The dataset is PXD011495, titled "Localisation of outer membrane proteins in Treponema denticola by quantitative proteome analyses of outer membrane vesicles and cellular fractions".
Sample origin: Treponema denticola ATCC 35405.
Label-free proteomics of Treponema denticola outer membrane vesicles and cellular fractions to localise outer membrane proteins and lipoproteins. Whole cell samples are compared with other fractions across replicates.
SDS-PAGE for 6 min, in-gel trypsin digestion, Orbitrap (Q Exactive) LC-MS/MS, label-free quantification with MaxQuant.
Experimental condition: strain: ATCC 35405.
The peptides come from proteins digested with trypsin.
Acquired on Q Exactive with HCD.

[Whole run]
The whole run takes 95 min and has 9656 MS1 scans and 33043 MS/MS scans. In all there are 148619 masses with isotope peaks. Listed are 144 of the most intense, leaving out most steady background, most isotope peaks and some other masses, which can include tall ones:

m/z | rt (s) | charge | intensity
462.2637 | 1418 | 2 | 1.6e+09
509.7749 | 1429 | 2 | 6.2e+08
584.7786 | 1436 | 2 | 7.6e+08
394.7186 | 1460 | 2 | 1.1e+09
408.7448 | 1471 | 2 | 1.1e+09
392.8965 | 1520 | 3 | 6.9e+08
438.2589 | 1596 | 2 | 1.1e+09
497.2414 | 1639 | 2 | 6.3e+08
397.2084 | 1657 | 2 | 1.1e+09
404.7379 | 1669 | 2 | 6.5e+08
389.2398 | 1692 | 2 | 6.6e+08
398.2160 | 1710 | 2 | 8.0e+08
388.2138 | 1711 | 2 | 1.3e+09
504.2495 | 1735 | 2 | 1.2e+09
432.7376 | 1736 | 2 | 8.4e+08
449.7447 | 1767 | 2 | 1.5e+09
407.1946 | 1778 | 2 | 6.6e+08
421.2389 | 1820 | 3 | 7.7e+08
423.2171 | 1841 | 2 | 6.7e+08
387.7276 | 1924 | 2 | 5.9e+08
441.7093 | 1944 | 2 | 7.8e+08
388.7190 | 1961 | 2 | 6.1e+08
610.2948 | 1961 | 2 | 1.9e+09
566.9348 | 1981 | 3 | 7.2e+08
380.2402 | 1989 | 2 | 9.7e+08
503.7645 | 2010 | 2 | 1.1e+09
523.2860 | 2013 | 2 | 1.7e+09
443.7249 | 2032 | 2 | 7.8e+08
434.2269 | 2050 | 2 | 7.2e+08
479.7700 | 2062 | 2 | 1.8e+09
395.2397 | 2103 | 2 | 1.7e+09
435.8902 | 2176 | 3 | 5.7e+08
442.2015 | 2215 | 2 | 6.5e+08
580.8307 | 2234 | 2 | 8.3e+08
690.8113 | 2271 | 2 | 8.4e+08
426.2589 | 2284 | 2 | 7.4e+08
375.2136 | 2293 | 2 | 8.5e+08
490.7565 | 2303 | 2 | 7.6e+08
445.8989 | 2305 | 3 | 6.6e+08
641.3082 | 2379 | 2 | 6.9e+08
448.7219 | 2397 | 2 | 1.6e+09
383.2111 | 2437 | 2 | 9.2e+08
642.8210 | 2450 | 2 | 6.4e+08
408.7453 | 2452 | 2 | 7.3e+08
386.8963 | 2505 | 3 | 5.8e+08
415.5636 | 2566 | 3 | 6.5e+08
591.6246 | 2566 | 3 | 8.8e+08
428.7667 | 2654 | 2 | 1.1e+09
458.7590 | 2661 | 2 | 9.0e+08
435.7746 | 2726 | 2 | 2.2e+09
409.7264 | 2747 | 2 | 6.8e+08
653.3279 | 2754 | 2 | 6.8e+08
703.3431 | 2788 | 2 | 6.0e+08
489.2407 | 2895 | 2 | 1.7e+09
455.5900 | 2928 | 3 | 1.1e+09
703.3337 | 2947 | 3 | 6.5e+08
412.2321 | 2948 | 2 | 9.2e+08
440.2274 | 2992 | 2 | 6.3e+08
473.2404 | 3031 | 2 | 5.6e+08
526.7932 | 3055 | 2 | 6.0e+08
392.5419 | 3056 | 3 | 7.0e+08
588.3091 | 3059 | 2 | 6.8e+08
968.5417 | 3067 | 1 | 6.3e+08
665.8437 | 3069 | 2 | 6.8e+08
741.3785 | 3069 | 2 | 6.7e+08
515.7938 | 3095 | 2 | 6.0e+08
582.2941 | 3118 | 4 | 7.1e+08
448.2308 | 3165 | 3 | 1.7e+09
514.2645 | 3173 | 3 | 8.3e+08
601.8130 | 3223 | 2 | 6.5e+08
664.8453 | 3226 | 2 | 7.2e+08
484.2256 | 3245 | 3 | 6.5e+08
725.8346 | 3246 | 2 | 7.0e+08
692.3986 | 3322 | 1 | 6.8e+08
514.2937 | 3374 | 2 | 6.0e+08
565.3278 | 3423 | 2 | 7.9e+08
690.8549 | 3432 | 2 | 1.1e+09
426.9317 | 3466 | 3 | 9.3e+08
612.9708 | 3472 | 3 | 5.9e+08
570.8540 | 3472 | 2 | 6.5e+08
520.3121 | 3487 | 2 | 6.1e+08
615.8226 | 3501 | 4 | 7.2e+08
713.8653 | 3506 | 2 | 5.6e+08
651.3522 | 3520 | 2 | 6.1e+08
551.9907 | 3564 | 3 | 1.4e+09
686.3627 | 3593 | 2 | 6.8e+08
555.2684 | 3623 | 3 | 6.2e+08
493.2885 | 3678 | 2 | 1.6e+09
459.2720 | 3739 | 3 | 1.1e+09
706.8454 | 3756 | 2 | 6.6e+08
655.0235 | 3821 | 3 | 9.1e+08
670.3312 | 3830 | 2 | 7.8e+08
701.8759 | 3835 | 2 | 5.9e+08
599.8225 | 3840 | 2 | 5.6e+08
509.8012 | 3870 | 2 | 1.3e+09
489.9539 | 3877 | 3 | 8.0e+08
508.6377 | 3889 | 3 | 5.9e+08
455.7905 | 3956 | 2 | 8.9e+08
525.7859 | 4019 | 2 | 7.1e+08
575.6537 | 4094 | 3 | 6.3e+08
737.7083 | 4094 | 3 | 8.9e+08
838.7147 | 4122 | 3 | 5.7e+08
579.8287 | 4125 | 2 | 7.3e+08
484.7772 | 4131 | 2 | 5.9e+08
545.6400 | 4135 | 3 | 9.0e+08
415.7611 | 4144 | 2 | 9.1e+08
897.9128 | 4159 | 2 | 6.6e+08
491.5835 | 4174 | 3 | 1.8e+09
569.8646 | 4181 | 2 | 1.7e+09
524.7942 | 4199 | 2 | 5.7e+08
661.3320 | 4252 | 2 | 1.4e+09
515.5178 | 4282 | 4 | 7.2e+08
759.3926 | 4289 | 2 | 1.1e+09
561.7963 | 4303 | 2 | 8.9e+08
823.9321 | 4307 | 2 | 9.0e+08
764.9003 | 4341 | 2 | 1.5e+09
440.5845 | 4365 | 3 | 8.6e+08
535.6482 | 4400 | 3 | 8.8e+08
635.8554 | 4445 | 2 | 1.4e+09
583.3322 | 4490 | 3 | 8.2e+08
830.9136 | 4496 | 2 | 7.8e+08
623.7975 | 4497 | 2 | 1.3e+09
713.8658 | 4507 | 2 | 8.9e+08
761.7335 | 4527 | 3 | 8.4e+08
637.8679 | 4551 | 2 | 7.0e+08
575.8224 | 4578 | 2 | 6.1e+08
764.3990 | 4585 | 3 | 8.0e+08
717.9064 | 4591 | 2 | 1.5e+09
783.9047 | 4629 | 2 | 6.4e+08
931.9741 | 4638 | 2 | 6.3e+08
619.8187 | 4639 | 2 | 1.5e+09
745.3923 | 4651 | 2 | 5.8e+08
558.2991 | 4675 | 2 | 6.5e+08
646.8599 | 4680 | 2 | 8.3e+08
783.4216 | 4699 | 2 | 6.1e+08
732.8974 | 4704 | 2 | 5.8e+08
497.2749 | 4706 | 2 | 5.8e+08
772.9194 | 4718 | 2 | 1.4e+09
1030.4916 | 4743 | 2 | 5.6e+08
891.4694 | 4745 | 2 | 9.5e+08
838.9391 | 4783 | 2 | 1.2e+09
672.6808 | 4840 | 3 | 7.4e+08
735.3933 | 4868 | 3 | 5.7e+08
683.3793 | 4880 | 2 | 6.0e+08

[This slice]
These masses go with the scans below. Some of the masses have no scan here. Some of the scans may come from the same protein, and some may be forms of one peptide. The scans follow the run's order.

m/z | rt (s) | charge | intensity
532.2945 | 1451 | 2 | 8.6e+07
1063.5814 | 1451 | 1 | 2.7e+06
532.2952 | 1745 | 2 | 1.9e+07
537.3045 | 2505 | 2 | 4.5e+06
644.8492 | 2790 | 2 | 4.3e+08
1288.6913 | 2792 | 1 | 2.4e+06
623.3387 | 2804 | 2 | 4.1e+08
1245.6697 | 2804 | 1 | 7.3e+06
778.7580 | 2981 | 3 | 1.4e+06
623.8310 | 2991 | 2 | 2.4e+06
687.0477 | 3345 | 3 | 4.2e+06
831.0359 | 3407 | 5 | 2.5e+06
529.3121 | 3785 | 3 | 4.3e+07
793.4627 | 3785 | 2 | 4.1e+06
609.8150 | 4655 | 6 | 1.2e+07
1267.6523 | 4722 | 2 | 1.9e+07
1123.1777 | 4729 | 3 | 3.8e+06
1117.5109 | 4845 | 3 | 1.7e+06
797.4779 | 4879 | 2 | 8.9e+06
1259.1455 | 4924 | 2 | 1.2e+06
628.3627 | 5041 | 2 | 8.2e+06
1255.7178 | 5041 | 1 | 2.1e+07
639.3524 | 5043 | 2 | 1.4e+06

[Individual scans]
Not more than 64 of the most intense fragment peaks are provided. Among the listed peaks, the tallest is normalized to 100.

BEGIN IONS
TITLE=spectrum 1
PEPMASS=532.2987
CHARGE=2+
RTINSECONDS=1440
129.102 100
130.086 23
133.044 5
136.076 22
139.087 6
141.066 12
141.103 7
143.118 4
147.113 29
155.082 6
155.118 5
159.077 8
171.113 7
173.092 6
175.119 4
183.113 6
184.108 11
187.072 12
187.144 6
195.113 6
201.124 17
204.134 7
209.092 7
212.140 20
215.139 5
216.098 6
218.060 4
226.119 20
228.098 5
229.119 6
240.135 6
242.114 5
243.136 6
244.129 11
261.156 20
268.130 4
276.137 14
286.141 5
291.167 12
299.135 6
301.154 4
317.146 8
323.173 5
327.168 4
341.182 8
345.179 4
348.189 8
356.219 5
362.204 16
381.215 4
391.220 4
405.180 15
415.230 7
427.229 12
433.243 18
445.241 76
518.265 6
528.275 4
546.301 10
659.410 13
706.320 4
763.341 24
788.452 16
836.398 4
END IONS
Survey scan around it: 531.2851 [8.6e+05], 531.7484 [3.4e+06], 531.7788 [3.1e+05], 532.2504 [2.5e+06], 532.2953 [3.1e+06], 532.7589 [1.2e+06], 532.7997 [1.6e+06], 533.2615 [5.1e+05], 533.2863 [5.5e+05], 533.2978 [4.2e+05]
Peptide: M[Oxidation]KEIIATNK (0.90)
Protein: Endoribonuclease L-PSP, putative (TDE_2069, Q73KZ8)
Ion assignments:
- y1-H2O, 129.10
- y1-NH3, 130.09
- y1, 147.11
- b2-CH4SO, 212.14
- y2-NH3, 244.13
- y2, 261.16
- b2, 276.14
- b3-CH4SO, 341.18
- y3-NH3, 345.18
- int. EII, 356.22
- y3, 362.20
- b3, 405.18
- y4-H2O, 415.23
- y4, 433.24
- b4, 518.27
- y6, 659.41
- y7, 788.45

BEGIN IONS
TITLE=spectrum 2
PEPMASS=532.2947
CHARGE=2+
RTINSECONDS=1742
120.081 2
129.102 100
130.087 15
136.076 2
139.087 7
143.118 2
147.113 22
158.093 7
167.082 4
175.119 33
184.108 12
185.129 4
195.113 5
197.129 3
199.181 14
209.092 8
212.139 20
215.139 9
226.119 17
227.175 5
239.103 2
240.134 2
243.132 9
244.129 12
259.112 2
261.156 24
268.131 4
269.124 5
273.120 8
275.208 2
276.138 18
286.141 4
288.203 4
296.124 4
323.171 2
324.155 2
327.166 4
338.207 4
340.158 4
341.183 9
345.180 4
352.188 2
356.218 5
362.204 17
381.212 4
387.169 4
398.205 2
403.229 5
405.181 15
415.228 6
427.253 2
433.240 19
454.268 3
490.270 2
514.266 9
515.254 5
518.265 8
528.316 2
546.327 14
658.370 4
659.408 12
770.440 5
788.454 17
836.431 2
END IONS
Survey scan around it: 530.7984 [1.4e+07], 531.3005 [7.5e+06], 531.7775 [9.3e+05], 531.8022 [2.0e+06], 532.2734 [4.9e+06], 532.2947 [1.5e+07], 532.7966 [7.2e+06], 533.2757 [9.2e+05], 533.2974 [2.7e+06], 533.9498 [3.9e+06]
The same precursor as scan 1, but 5 min later. Shared peaks include that scan's b3, b4, y1, y2, y3, y4, y6 and y7.
Peptide: M[Oxidation]KEIIATNK (0.99)
Protein: Endoribonuclease L-PSP, putative (TDE_2069, Q73KZ8)
Ion assignments:
- y1-H2O, 129.10
- y1-NH3, 130.09
- y1, 147.11
- b2-CH4SO, 212.14
- y2-NH3, 244.13
- b2-NH3, 259.11
- y2, 261.16
- b2, 276.14
- int. EII-H2O, 338.21
- b3-CH4SO, 341.18
- y3-NH3, 345.18
- int. EII, 356.22
- y3, 362.20
- b3-H2O, 387.17
- b3, 405.18
- y4-H2O, 415.23
- int. EIIA, 427.25
- y4, 433.24
- b4-CH4SO, 454.27
- a4, 490.27
- b4, 518.27
- y5-H2O, 528.32
- y5, 546.33
- y6, 659.41
- y7-H2O, 770.44
- y7, 788.45

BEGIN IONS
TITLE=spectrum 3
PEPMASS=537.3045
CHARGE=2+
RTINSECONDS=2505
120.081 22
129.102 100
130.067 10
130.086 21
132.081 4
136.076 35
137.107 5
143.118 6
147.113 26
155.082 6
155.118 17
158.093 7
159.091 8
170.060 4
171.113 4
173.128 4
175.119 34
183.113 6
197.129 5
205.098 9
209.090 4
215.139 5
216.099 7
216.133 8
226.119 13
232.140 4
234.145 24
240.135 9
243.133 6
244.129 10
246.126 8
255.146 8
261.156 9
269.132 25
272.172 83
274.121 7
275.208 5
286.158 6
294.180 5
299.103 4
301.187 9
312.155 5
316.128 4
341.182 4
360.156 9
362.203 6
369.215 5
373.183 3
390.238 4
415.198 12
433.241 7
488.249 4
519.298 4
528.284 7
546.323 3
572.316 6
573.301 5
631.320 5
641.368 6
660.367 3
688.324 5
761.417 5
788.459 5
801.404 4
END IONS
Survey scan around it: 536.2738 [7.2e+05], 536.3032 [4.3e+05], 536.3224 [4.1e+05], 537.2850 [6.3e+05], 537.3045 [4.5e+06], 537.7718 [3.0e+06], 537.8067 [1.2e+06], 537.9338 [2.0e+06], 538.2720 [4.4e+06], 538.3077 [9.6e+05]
Against scan 1, the neutral mass is about 10.01 Da heavier. Recurring here: scan 1's y1, y2, y3 and y4. Shifted by that mass: that scan's b3 to 415.20, b4 to 528.28.
Peptide: [Delta:H(2)C(2)]-MKEIIATNK (0.90)
Protein: Endoribonuclease L-PSP, putative (TDE_2069, Q73KZ8)
Ion assignments:
- y1-H2O, 129.10
- a1, 130.07
- y1-NH3, 130.09
- y1, 147.11
- y2-NH3, 244.13
- y2, 261.16
- b2-NH3, 269.13
- b2, 286.16
- y3, 362.20
- b3, 415.20
- y4, 433.24
- b4, 528.28
- y5, 546.32
- b5, 641.37

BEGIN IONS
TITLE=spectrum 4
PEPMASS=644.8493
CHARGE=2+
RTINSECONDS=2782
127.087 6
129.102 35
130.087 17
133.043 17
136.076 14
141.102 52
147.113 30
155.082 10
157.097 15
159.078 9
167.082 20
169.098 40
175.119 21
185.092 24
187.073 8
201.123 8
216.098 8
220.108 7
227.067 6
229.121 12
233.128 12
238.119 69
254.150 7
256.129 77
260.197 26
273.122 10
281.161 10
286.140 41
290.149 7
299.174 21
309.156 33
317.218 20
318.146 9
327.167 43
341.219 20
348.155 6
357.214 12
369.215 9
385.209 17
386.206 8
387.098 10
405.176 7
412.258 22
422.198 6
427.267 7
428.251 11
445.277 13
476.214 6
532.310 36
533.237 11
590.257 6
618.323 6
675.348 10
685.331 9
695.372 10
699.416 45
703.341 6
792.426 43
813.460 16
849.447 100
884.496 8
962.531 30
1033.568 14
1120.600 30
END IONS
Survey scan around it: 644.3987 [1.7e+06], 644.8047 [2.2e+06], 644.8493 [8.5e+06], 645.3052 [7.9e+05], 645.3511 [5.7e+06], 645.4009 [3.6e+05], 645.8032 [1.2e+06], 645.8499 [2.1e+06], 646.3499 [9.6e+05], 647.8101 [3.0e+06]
Peptide: APSAIGPYSQGIK (0.99)
Protein: Endoribonuclease L-PSP, putative (TDE_2069, Q73KZ8)
Ion assignments:
- int. GP-CO, 127.09
- y1-H2O, 129.10
- y1-NH3, 130.09
- imm. Y, 136.08
- a2, 141.10
- y1, 147.11
- int. GP, 155.08
- int. PS-CO, 157.10
- int. SA, 159.08
- int. PS-H2O, 167.08
- b2, 169.10
- int. PS, 185.09
- int. SQ, 216.10
- b3-H2O, 238.12
- b3, 256.13
- y2, 260.20
- int. SQG, 273.12
- a4, 299.17
- b4-H2O, 309.16
- y3, 317.22
- int. GPY, 318.15
- b4, 327.17
- int. PYS, 348.16
- int. PSAI, 369.22
- int. SQGI, 386.21
- int. GPYS, 405.18
- y4-H2O, 427.27
- y4-NH3, 428.25
- y4, 445.28
- int. PYSQ, 476.21
- y5, 532.31
- int. PYSQG, 533.24
- y6, 695.37
- y7, 792.43
- y8, 849.45
- y9, 962.53
- y10, 1033.57
- y11, 1120.60

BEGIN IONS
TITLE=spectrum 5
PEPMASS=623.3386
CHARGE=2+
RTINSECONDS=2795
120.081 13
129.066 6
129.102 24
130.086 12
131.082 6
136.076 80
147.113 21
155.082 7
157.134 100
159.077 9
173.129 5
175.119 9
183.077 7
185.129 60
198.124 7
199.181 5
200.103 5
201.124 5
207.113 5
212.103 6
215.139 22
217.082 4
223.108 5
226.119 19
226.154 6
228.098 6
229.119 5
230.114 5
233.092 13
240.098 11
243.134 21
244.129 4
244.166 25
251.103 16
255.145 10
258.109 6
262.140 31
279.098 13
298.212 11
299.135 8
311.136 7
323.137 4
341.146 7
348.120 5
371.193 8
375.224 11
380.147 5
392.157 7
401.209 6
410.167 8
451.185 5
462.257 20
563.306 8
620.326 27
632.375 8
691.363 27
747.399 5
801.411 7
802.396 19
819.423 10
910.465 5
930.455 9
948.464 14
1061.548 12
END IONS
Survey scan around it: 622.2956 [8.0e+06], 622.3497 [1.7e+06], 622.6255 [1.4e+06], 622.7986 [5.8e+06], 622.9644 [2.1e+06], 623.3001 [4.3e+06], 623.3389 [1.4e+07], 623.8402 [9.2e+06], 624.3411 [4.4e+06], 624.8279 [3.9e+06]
Peptide: AILEQAGTSIDK (0.99)
Protein: Endoribonuclease L-PSP, putative (TDE_2069, Q73KZ8)
Ion assignments:
- int. AG, 129.07
- y1-H2O, 129.10
- y1-NH3, 130.09
- int. GT-CO, 131.08
- y1, 147.11
- a2, 157.13
- int. GT, 159.08
- int. SI-CO, 173.13
- b2, 185.13
- int. QA, 200.10
- int. SI, 201.12
- int. AGT-H2O, 212.10
- int. LE-CO, 215.14
- int. ID, 229.12
- int. AGT, 230.11
- int. EQ-H2O, 240.10
- int. LE, 243.13
- y2-H2O, 244.13
- int. EQ, 258.11
- y2, 262.14
- b3, 298.21
- int. LEQ, 371.19
- y3, 375.22
- y8-H2O^2+, 401.21
- y4, 462.26
- y5, 563.31
- y6, 620.33
- y7, 691.36
- y8-H2O, 801.41
- y8-NH3, 802.40
- y8, 819.42
- y9-H2O, 930.46
- y9, 948.46
- y10, 1061.55

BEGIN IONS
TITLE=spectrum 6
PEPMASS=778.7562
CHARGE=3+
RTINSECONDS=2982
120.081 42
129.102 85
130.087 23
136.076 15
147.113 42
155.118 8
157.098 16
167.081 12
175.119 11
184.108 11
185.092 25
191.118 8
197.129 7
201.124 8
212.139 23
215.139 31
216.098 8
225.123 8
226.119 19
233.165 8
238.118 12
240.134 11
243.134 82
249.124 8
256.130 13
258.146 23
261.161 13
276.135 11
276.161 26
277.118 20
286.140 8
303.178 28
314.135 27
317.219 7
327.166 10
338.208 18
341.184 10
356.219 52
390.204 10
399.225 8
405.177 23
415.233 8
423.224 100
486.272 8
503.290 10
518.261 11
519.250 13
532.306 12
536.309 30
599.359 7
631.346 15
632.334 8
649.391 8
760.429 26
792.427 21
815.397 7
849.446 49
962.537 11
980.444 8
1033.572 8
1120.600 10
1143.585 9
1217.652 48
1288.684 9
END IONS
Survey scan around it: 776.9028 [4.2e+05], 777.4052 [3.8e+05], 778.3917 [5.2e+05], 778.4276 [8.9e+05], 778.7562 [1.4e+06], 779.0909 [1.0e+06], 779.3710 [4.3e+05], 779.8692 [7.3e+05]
Peptide: M[Oxidation]KEIIATNKAPSAIGPYSQGIK picked at isotope +1 (0.95)
Protein: Endoribonuclease L-PSP, putative (TDE_2069, Q73KZ8)
Ion assignments:
- y1-H2O, 129.10
- y1-NH3, 130.09
- imm. Y, 136.08
- y1, 147.11
- b2-CH4SO, 212.14
- int. APS-H2O, 238.12
- int. APS, 256.13
- y5-NH3^2+, 258.15
- b2, 276.14
- y3, 317.22
- int. APSA, 327.17
- int. EII-H2O, 338.21
- b3-CH4SO, 341.18
- int. EII, 356.22
- b3, 405.18
- int. ATNK, 415.23
- b4, 518.26
- y5, 532.31
- b5, 631.35
- y7, 792.43
- y8, 849.45
- y9, 962.54
- y10, 1033.57
- y11, 1120.60
- y12, 1217.65
- y13, 1288.68

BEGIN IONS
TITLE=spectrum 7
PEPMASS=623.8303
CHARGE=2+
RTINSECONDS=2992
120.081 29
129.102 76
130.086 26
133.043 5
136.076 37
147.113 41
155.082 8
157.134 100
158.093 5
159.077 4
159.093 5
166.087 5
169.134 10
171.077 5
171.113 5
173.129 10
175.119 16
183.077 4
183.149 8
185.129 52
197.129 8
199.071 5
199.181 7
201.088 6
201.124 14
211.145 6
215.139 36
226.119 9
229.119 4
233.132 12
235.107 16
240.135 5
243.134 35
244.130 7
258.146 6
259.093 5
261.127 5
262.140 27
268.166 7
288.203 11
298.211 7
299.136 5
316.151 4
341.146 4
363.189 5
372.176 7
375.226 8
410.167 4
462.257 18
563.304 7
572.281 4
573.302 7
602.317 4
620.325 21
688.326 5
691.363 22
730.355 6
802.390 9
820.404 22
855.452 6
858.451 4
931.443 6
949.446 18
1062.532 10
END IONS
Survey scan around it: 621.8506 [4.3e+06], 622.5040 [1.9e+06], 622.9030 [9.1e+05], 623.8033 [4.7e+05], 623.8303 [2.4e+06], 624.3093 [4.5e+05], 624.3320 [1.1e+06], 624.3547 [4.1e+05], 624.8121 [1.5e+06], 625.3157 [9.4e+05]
Relative to scan 5, the neutral mass is about 0.98 Da heavier. Recurring here: that scan's b3, y1, y2, y3, y4, y5, y6 and y7. Shifted by that mass: scan 5's y8 to 820.40, y9 to 949.45, y10 to 1062.53.
Peptide: AILEQ[Deamidated]AGTSIDK (0.99)
Protein: Endoribonuclease L-PSP, putative (TDE_2069, Q73KZ8)
Ion assignments:
- y1-H2O, 129.10
- y1-NH3, 130.09
- y1, 147.11
- a2, 157.13
- int. GT, 159.08
- int. SI-CO, 173.13
- b2, 185.13
- int. Q[Deamidated]A, 201.09
- int. SI, 201.12
- int. LE-CO, 215.14
- int. ID, 229.12
- int. LE, 243.13
- y2-H2O, 244.13
- int. EQ[Deamidated], 259.09
- y2, 262.14
- b3, 298.21
- int. SID, 316.15
- int. LEQ[Deamidated], 372.18
- y3, 375.23
- y4, 462.26
- y5, 563.30
- y6-H2O, 602.32
- y6, 620.33
- y7, 691.36
- y8-H2O, 802.39
- y8, 820.40
- y9-H2O, 931.44
- y9, 949.45
- y10, 1062.53

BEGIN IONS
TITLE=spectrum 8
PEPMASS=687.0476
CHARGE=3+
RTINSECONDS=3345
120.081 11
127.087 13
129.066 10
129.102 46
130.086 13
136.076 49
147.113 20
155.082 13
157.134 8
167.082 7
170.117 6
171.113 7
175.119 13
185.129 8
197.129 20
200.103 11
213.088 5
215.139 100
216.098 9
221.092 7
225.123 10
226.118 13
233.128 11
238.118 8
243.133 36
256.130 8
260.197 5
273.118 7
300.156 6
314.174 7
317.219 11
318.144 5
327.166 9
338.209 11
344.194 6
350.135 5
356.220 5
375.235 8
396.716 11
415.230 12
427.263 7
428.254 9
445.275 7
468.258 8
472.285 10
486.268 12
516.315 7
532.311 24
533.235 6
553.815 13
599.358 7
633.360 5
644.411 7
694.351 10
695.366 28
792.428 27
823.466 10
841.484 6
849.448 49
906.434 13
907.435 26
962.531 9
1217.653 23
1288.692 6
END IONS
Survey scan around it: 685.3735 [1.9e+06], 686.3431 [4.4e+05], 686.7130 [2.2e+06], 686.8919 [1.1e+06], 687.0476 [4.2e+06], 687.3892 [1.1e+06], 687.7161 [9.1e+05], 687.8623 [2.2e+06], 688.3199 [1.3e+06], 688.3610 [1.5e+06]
Peptide: EIIATNKAPSAIGPYSQGIK picked at isotope +1 (0.99)
Protein: Endoribonuclease L-PSP, putative (TDE_2069, Q73KZ8)
Ion assignments:
- int. GP-CO, 127.09
- y1-H2O, 129.10
- y1-NH3, 130.09
- imm. Y, 136.08
- y1, 147.11
- int. GP, 155.08
- int. IA-CO, 157.13
- int. IG, 171.11
- int. IA, 185.13
- a2, 215.14
- int. TN, 216.10
- b2-H2O, 225.12
- int. APS-H2O, 238.12
- b2, 243.13
- int. APS, 256.13
- y2, 260.20
- int. SQG, 273.12
- y3, 317.22
- int. GPY, 318.14
- int. APSA, 327.17
- b3-H2O, 338.21
- int. TNK, 344.19
- b3, 356.22
- y7^2+, 396.72
- int. ATNK, 415.23
- y4-NH3, 428.25
- y4, 445.28
- y5, 532.31
- int. PYSQG, 533.24
- y6, 695.37
- y7, 792.43
- b8-H2O, 823.47
- b8, 841.48
- y8, 849.45
- y9, 962.53
- y12, 1217.65
- y13, 1288.69

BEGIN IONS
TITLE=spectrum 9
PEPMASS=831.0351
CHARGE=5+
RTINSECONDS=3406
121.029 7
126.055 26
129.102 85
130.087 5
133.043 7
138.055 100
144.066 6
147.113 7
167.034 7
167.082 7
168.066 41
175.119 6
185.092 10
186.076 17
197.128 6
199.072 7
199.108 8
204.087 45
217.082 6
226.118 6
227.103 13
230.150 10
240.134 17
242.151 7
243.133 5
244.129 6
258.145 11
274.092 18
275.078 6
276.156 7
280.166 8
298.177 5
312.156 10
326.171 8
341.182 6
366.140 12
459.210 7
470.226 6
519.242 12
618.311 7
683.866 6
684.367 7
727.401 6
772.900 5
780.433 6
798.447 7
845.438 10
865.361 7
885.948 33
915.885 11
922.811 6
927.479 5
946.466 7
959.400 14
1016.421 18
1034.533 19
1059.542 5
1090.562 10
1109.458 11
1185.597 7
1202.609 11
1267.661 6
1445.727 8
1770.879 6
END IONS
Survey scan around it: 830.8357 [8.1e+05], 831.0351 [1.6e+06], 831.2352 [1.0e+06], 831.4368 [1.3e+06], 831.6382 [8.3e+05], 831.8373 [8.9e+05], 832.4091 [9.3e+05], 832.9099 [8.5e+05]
Peptide: unidentified

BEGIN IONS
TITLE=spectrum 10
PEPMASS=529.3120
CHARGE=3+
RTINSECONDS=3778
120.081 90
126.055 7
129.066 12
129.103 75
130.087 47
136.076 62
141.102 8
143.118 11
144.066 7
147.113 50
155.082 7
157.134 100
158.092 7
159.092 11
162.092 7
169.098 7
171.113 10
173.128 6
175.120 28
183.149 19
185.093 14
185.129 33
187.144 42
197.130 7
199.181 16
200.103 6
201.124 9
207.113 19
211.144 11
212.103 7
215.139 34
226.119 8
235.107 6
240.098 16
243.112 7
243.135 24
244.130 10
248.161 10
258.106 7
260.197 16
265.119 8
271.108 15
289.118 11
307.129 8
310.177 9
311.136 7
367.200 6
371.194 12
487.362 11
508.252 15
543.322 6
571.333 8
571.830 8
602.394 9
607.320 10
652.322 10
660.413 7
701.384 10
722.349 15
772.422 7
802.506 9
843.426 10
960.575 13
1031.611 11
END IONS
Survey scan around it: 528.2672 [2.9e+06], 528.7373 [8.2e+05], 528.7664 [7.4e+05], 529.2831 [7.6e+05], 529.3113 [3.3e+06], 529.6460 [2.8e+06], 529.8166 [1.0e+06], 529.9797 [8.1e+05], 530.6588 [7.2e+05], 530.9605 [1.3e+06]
Relative to scan 5, this peptide measures about 340.25 Da heavier. Recurring here: scan 5's b2 and y1. Shifted by that mass: that scan's y2 to 602.39 (y5 here), y4 to 802.51 (y7 here), y6 to 960.58 (y9 here), y7 to 1031.61 (y10 here).
Peptide: AILEQAGTSIDKVIK (0.99)
Protein: Endoribonuclease L-PSP, putative (TDE_2069, Q73KZ8)
Ion assignments:
- y1-H2O, 129.10
- y1-NH3, 130.09
- y1, 147.11
- a2, 157.13
- b2, 185.13
- y2, 260.20
- int. LEQ, 371.19
- y4, 487.36
- y11-H2O^2+, 571.33
- y11-NH3^2+, 571.83
- y5, 602.39
- y7, 802.51
- y9, 960.58
- y10, 1031.61

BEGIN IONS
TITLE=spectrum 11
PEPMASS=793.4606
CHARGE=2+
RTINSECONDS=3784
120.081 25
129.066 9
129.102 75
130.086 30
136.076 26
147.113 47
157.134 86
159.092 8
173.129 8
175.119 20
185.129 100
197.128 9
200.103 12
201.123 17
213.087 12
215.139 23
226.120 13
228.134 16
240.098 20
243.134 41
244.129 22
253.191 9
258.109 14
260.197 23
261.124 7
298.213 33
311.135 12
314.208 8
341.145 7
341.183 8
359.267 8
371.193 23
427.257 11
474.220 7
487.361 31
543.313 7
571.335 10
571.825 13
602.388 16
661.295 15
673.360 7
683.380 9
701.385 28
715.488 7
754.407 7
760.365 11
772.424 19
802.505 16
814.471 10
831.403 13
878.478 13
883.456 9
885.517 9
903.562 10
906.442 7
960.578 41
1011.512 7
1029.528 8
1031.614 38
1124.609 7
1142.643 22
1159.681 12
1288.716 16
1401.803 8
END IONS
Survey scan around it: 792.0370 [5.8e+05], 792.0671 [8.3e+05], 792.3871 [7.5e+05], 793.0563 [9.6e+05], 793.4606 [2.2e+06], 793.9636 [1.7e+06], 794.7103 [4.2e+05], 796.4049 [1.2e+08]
The same neutral mass as scan 10, in a different charge state and at about the same time. The peaks in common include that scan's b2, y1, y2, y4, y5, y7, y9 and y10.
Peptide: AILEQAGTSIDKVIK (0.99)
Protein: Endoribonuclease L-PSP, putative (TDE_2069, Q73KZ8)
Ion assignments:
- int. AG, 129.07
- y1-H2O, 129.10
- y1-NH3, 130.09
- y1, 147.11
- a2, 157.13
- int. SI-CO, 173.13
- b2, 185.13
- int. QA, 200.10
- int. SI, 201.12
- int. LE-CO, 215.14
- int. EQ-H2O, 240.10
- int. LE, 243.13
- int. DK, 244.13
- int. EQ, 258.11
- y2, 260.20
- b3, 298.21
- y3, 359.27
- int. LEQ, 371.19
- b4, 427.26
- y4, 487.36
- y11-H2O^2+, 571.34
- y11-NH3^2+, 571.83
- y5, 602.39
- b7, 683.38
- y7, 802.51
- y8, 903.56
- y9, 960.58
- y10, 1031.61
- y11-NH3, 1142.64
- y11, 1159.68
- y12, 1288.72
- y13, 1401.80

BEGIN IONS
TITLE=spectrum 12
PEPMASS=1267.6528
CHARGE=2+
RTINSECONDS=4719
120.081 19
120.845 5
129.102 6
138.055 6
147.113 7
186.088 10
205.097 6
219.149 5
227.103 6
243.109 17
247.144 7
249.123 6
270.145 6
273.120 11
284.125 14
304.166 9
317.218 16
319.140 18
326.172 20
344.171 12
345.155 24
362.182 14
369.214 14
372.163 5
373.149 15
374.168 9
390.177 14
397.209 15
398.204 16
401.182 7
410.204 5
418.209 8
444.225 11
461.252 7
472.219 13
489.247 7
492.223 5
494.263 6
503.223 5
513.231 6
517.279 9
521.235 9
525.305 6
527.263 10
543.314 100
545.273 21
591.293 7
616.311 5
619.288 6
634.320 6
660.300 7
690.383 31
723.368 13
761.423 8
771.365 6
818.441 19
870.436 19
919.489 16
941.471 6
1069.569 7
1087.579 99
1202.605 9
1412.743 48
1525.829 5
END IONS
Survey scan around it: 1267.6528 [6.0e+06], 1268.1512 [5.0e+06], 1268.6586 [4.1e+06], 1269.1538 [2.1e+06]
Peptide: ANGFVFTSGQIPLDPATGAFPEGIK (0.98)
Protein: Endoribonuclease L-PSP, putative (TDE_2069, Q73KZ8)
Ion assignments:
- imm. F, 120.08
- y1-H2O, 129.10
- y1, 147.11
- b2, 186.09
- int. GF, 205.10
- int. FV-CO, 219.15
- int. PE, 227.10
- b3, 243.11
- int. FV, 247.14
- int. FT, 249.12
- int. PAT, 270.15
- int. SGQ, 273.12
- int. DPA, 284.13
- int. GFV, 304.17
- y3, 317.22
- int. NGF, 319.14
- int. PLD, 326.17
- a4, 362.18
- b4-H2O, 372.16
- b4-NH3, 373.15
- int. TSGQ, 374.17
- b4, 390.18
- int. LDPA, 397.21
- int. PATGA, 398.20
- int. NGFV, 418.21
- a5, 461.25
- b5-NH3, 472.22
- b5, 489.25
- int. PLDPA, 494.26
- y5-H2O, 525.31
- y5, 543.31
- int. PATGAF, 545.27
- b6-NH3, 619.29
- y6, 690.38
- y7, 761.42
- y8, 818.44
- y9, 919.49
- y11-H2O, 1069.57
- y11, 1087.58
- y12, 1202.61
- y14, 1412.74
- y15, 1525.83

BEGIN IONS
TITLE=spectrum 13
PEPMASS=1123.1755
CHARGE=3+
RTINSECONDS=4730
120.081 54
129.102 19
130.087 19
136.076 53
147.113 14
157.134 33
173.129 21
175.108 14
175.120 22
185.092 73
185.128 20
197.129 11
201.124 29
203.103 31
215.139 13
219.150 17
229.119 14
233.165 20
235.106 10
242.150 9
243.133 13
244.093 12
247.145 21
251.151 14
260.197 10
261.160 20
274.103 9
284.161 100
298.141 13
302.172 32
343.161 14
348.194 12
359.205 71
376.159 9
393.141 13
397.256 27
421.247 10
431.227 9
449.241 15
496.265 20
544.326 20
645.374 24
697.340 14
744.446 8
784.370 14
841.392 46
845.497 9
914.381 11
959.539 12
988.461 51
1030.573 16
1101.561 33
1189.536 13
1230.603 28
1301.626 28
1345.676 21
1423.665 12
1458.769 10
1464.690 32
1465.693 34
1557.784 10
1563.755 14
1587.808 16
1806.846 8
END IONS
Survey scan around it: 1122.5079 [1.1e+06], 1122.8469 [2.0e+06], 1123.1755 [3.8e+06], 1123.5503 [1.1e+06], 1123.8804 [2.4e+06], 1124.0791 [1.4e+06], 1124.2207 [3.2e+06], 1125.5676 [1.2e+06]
Peptide: TTVFLSDM[Oxidation]NN[Deamidated]FAAMNEVYAEIFGSSNHPSR picked at isotope +1 (0.40) / TTVFLSDM[Oxidation]N[Deamidated]NFAAMNEVYAEIFGSSNHPSR picked at isotope +1 (0.40) / none of these (0.20)
Protein: Endoribonuclease L-PSP, putative (TDE_2069, Q73KZ8), if the peptide is right
Ion assignments (best match):
- imm. F, 120.08
- imm. Y, 136.08
- int. TV-CO, 173.13
- a2, 175.11
- y1, 175.12
- b2-H2O, 185.09
- int. TV, 201.12
- b2, 203.10
- int. EI-CO, 215.14
- int. VF-CO, 219.15
- int. EV, 229.12
- int. FL-CO, 233.17
- int. YA, 235.11
- int. EI, 243.13
- int. NE, 244.09
- int. VF, 247.15
- int. FL, 261.16
- b3-H2O, 284.16
- b3, 302.17
- int. NEV, 343.16
- int. TVF, 348.19
- y3, 359.21
- a4, 421.25
- b4-H2O, 431.23
- b4, 449.24
- y4, 496.27
- y6, 697.34
- y7, 784.37
- y8, 841.39
- y9, 988.46
- y12, 1301.63
- y13, 1464.69
- y13 iso1, 1465.69
- y14, 1563.76
- y16, 1806.85

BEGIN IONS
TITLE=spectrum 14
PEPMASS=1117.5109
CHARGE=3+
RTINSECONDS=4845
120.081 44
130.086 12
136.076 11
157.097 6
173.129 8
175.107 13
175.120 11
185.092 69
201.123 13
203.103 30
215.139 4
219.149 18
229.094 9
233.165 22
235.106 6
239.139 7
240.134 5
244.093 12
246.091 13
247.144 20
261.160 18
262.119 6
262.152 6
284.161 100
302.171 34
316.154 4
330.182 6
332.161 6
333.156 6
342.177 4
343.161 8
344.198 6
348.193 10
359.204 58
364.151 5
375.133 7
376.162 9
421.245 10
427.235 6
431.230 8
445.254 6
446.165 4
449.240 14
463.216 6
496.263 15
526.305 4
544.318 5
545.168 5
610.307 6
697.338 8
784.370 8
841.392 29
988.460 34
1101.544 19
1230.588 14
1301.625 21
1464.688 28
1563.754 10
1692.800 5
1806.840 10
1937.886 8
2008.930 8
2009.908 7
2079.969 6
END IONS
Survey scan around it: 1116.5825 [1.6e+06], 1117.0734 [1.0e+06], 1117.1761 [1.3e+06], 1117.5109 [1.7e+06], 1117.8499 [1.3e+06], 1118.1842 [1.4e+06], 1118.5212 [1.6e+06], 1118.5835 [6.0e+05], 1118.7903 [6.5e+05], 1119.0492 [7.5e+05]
Peptide: TTVFLSDMN[Deamidated]NFAAMNEVYAEIFGSSNHPSR (0.40) / TTVFLSDMNN[Deamidated]FAAMNEVYAEIFGSSNHPSR (0.35) / TTVFLSDMNNFAAMNEVYAEIFGSSNHPSR picked at isotope +1 (0.10)
Deamidation and a 13C precursor both add about 1 Da.
Protein: Endoribonuclease L-PSP, putative (TDE_2069, Q73KZ8)
Ion assignments (best match):
- imm. F, 120.08
- imm. Y, 136.08
- int. TV-CO, 173.13
- a2, 175.11
- y1, 175.12
- b2-H2O, 185.09
- int. TV, 201.12
- b2, 203.10
- int. VF-CO, 219.15
- int. FL-CO, 233.17
- int. YA, 235.11
- int. NE, 244.09
- int. MN, 246.09
- int. VF, 247.14
- int. FL, 261.16
- int. NF, 262.12
- y2, 262.15
- b3-H2O, 284.16
- b3, 302.17
- int. TVF-H2O, 330.18
- int. NFA, 333.16
- y3-NH3, 342.18
- int. NEV, 343.16
- int. TVF, 348.19
- y3, 359.20
- int. YAE, 364.15
- int. MNE, 375.13
- a4, 421.25
- b4-H2O, 431.23
- b4, 449.24
- int. FLSD, 463.22
- y4, 496.26
- b5-H2O, 544.32
- y5, 610.31
- y6, 697.34
- y7, 784.37
- y8, 841.39
- y9, 988.46
- y10, 1101.54
- y11, 1230.59
- y12, 1301.63
- y13, 1464.69
- y14, 1563.75
- y15, 1692.80
- y16, 1806.84
- y17, 1937.89
- y18, 2008.93
- y19, 2079.97

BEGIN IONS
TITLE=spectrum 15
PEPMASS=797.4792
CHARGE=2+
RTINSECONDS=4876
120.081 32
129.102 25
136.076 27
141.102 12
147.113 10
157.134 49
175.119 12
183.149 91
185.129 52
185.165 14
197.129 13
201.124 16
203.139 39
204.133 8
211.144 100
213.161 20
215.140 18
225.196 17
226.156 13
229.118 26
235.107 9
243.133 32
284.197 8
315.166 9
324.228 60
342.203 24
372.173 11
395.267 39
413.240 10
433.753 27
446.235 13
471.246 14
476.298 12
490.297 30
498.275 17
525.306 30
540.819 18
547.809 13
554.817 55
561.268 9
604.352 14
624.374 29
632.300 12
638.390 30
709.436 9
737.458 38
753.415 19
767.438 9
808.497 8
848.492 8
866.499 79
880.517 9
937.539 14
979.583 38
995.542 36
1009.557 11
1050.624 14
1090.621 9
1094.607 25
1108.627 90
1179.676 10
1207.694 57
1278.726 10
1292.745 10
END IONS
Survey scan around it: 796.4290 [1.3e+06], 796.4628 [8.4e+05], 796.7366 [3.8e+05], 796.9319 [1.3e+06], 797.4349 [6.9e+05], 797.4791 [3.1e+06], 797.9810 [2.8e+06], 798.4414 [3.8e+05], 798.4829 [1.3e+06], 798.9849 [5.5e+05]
Peptide: LPKDALVEIEVIALA (0.99)
Protein: Endoribonuclease L-PSP, putative (TDE_2069, Q73KZ8)
Ion assignments:
- a2, 183.15
- y2-H2O, 185.13
- int. LV-CO, 185.17
- int. VE-CO, 201.12
- y2, 203.14
- b2, 211.14
- int. LV, 213.16
- int. EI-CO, 215.14
- int. PK, 226.16
- int. VE, 229.12
- int. EI, 243.13
- int. ALV, 284.20
- int. KDA, 315.17
- int. LVE, 342.20
- int. ALVE, 413.24
- b8^2+, 433.75
- int. VEIE, 471.25
- b9^2+, 490.30
- b5, 525.31
- b10^2+, 554.82
- b11^2+, 604.35
- int. PKDALV, 624.37
- b6, 638.39
- b7, 737.46
- b8-H2O, 848.49
- b8, 866.50
- b9, 979.58
- b10-H2O, 1090.62
- b10, 1108.63
- b11, 1207.69

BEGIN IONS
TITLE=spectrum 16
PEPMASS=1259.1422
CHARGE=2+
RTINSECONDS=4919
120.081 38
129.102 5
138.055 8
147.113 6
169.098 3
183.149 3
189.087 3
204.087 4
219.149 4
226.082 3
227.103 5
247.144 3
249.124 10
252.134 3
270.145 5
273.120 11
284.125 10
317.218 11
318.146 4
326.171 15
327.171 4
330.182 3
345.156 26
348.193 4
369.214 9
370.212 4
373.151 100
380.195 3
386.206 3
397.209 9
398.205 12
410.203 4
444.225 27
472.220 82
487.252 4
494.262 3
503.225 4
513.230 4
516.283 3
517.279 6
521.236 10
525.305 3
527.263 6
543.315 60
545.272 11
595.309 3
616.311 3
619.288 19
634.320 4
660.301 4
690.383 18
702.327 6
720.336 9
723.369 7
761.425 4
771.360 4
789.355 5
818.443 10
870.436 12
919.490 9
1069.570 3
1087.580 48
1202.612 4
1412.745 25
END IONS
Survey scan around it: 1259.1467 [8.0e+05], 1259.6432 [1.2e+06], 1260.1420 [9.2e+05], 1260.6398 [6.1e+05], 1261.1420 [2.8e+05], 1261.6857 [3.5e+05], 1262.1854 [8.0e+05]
Relative to scan 12, this peptide measures about 17.02 Da lighter. Recurring here: scan 12's y5, y6, y7, y8, y9, y11, y12 and y14. Shifted by that mass: scan 12's b3 to 226.08, b4 to 373.15, b5 to 472.22.
Peptide: AN[Ammonia-loss]GFVFTSGQIPLDPATGAFPEGIK (0.70) / none of these (0.30)
Protein: Endoribonuclease L-PSP, putative (TDE_2069, Q73KZ8), if the peptide is right
Ion assignments:
- imm. F, 120.08
- y1-H2O, 129.10
- y1, 147.11
- int. PA, 169.10
- int. TS, 189.09
- int. FV-CO, 219.15
- b3, 226.08
- int. PE, 227.10
- int. FV, 247.14
- int. FT, 249.12
- int. PAT-H2O, 252.13
- int. PAT, 270.15
- int. SGQ, 273.12
- int. DPA, 284.13
- y3, 317.22
- int. PLD, 326.17
- int. VFT-H2O, 330.18
- a4, 345.16
- int. VFT, 348.19
- b4, 373.15
- int. SGQI, 386.21
- int. LDPA, 397.21
- int. PATGA, 398.21
- a5, 444.23
- b5, 472.22
- int. PLDPA, 494.26
- y5-H2O, 525.31
- y5, 543.32
- int. PATGAF, 545.27
- int. PLDPAT, 595.31
- b6, 619.29
- y6, 690.38
- b7-H2O, 702.33
- b7, 720.34
- y7, 761.43
- b8-H2O, 789.36
- y8, 818.44
- y9, 919.49
- y11-H2O, 1069.57
- y11, 1087.58
- y12, 1202.61
- y14, 1412.75

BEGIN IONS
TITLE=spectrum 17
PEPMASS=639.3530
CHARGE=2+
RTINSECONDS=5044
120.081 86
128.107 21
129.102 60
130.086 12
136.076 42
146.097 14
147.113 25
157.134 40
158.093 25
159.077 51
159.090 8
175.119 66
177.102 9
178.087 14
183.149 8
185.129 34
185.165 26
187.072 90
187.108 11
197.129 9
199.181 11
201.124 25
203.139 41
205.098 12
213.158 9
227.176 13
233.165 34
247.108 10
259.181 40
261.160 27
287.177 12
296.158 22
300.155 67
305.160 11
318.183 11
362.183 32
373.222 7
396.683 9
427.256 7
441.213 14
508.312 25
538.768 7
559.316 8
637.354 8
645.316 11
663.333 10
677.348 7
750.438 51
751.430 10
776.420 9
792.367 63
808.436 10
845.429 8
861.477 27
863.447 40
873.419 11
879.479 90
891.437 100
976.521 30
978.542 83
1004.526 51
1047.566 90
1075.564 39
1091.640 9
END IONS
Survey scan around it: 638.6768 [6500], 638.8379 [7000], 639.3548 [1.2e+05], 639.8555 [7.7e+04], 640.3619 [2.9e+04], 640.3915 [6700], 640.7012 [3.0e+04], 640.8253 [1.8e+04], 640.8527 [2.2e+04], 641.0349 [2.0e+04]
Against scan 15, this peptide measures about 316.25 Da lighter. The peaks in common include that scan's y2. Shifted by that mass: that scan's b10 to 792.37 (b7 here), b11 to 891.44 (b8 here).
Peptide: DALVEIEVIALA + a sodium ion in place of a proton (+21.982 Da) (site open) (0.90)
Protein: Endoribonuclease L-PSP, putative (TDE_2069, Q73KZ8)
Ion assignments:
- a2, 159.08
- y2-H2O, 185.13
- int. LV-CO, 185.17
- b2, 187.07
- y2, 203.14
- int. LV, 213.16
- b3, 300.16
- y6, 637.35
- y7, 750.44
- b7, 792.37
- y8-H2O, 861.48
- a8, 863.45
- y8, 879.48
- b8, 891.44
- y9, 978.54
- b9, 1004.53
- a10, 1047.57
- b10, 1075.56
- y10, 1091.64

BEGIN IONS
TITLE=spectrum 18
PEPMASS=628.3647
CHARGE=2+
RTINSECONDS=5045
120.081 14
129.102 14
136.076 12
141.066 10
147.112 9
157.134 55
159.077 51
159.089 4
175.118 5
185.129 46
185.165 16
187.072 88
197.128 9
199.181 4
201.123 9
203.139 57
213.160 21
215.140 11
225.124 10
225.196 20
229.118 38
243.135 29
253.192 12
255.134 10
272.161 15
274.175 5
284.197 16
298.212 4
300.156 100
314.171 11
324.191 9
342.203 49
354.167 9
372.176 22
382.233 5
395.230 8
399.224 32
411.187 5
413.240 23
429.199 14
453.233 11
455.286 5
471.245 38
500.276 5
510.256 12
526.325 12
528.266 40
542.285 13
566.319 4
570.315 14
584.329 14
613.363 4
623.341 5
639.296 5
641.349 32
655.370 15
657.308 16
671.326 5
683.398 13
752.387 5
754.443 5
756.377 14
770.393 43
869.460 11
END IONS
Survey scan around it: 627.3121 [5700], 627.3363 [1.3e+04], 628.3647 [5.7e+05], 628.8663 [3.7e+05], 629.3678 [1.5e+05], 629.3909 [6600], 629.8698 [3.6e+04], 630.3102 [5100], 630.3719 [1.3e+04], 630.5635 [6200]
Compared with scan 17, this peptide measures about 21.98 Da lighter. Shared peaks include that scan's b2, b3 and y2. Shifted by that mass: scan 17's b7 to 770.39, b8 to 869.46.
Peptide: DALVEIEVIALA (0.99)
Protein: Endoribonuclease L-PSP, putative (TDE_2069, Q73KZ8)
Ion assignments:
- a2, 159.08
- y2-H2O, 185.13
- int. LV-CO, 185.17
- b2, 187.07
- int. VE-CO, 201.12
- y2, 203.14
- int. LV, 213.16
- int. EI-CO, 215.14
- int. EI-H2O, 225.12
- int. VE, 229.12
- int. EI, 243.14
- a3, 272.16
- y3, 274.18
- int. ALV, 284.20
- int. IAL, 298.21
- b3, 300.16
- int. LVE-H2O, 324.19
- int. LVE, 342.20
- int. EIE-H2O, 354.17
- int. EIE, 372.18
- b4, 399.22
- int. ALVE, 413.24
- int. LVEI, 455.29
- int. VEIE, 471.25
- b5-H2O, 510.26
- b5, 528.27
- b6-H2O, 623.34
- b6, 641.35
- b7-H2O, 752.39
- b7, 770.39
- b8, 869.46

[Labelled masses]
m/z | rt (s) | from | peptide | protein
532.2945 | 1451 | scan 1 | M[Oxidation]KEIIATNK | Endoribonuclease L-PSP, putative (Q73KZ8)
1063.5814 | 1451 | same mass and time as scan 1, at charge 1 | M[Oxidation]KEIIATNK | Endoribonuclease L-PSP, putative (Q73KZ8)
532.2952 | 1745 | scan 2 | M[Oxidation]KEIIATNK | Endoribonuclease L-PSP, putative (Q73KZ8)
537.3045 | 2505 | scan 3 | [Delta:H(2)C(2)]-MKEIIATNK | Endoribonuclease L-PSP, putative (Q73KZ8)
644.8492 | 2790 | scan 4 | APSAIGPYSQGIK | Endoribonuclease L-PSP, putative (Q73KZ8)
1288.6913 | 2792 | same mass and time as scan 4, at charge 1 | APSAIGPYSQGIK | Endoribonuclease L-PSP, putative (Q73KZ8)
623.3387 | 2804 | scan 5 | AILEQAGTSIDK | Endoribonuclease L-PSP, putative (Q73KZ8)
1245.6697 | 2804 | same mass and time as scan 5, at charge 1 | AILEQAGTSIDK | Endoribonuclease L-PSP, putative (Q73KZ8)
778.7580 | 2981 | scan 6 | M[Oxidation]KEIIATNKAPSAIGPYSQGIK picked at isotope +1 | Endoribonuclease L-PSP, putative (Q73KZ8)
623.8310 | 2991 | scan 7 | AILEQ[Deamidated]AGTSIDK | Endoribonuclease L-PSP, putative (Q73KZ8)
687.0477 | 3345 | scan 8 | EIIATNKAPSAIGPYSQGIK picked at isotope +1 | Endoribonuclease L-PSP, putative (Q73KZ8)
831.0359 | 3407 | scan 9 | unknown | -
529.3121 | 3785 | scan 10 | AILEQAGTSIDKVIK | Endoribonuclease L-PSP, putative (Q73KZ8)
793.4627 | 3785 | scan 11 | AILEQAGTSIDKVIK | Endoribonuclease L-PSP, putative (Q73KZ8)
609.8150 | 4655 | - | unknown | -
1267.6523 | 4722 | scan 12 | ANGFVFTSGQIPLDPATGAFPEGIK | Endoribonuclease L-PSP, putative (Q73KZ8)
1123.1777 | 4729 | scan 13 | TTVFLSDM[Oxidation]NN[Deamidated]FAAMNEVYAEIFGSSNHPSR picked at isotope +1 (only a guess) | Endoribonuclease L-PSP, putative (Q73KZ8), if the peptide is right
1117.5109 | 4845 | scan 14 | TTVFLSDMN[Deamidated]NFAAMNEVYAEIFGSSNHPSR (uncertain) | Endoribonuclease L-PSP, putative (Q73KZ8)
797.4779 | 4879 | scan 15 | LPKDALVEIEVIALA | Endoribonuclease L-PSP, putative (Q73KZ8)
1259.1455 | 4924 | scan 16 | AN[Ammonia-loss]GFVFTSGQIPLDPATGAFPEGIK (uncertain) | Endoribonuclease L-PSP, putative (Q73KZ8), if the peptide is right
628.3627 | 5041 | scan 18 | DALVEIEVIALA | Endoribonuclease L-PSP, putative (Q73KZ8)
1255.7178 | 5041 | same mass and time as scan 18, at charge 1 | DALVEIEVIALA | Endoribonuclease L-PSP, putative (Q73KZ8)
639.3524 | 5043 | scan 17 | DALVEIEVIALA with a sodium ion in place of a proton (+21.982 Da) (unlocalised) | Endoribonuclease L-PSP, putative (Q73KZ8)

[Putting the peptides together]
- Scans 1, 2, 3, 4, 5, 6, 7, 8, 10, 11, 12, 14, 15, 17 and 18: 10 peptides of Endoribonuclease L-PSP, putative (TDE_2069, Q73KZ8). These scans cover residues 1-47, 59-103 and 111-125 of its 125 residues. Scans 13 and 16 may belong here too.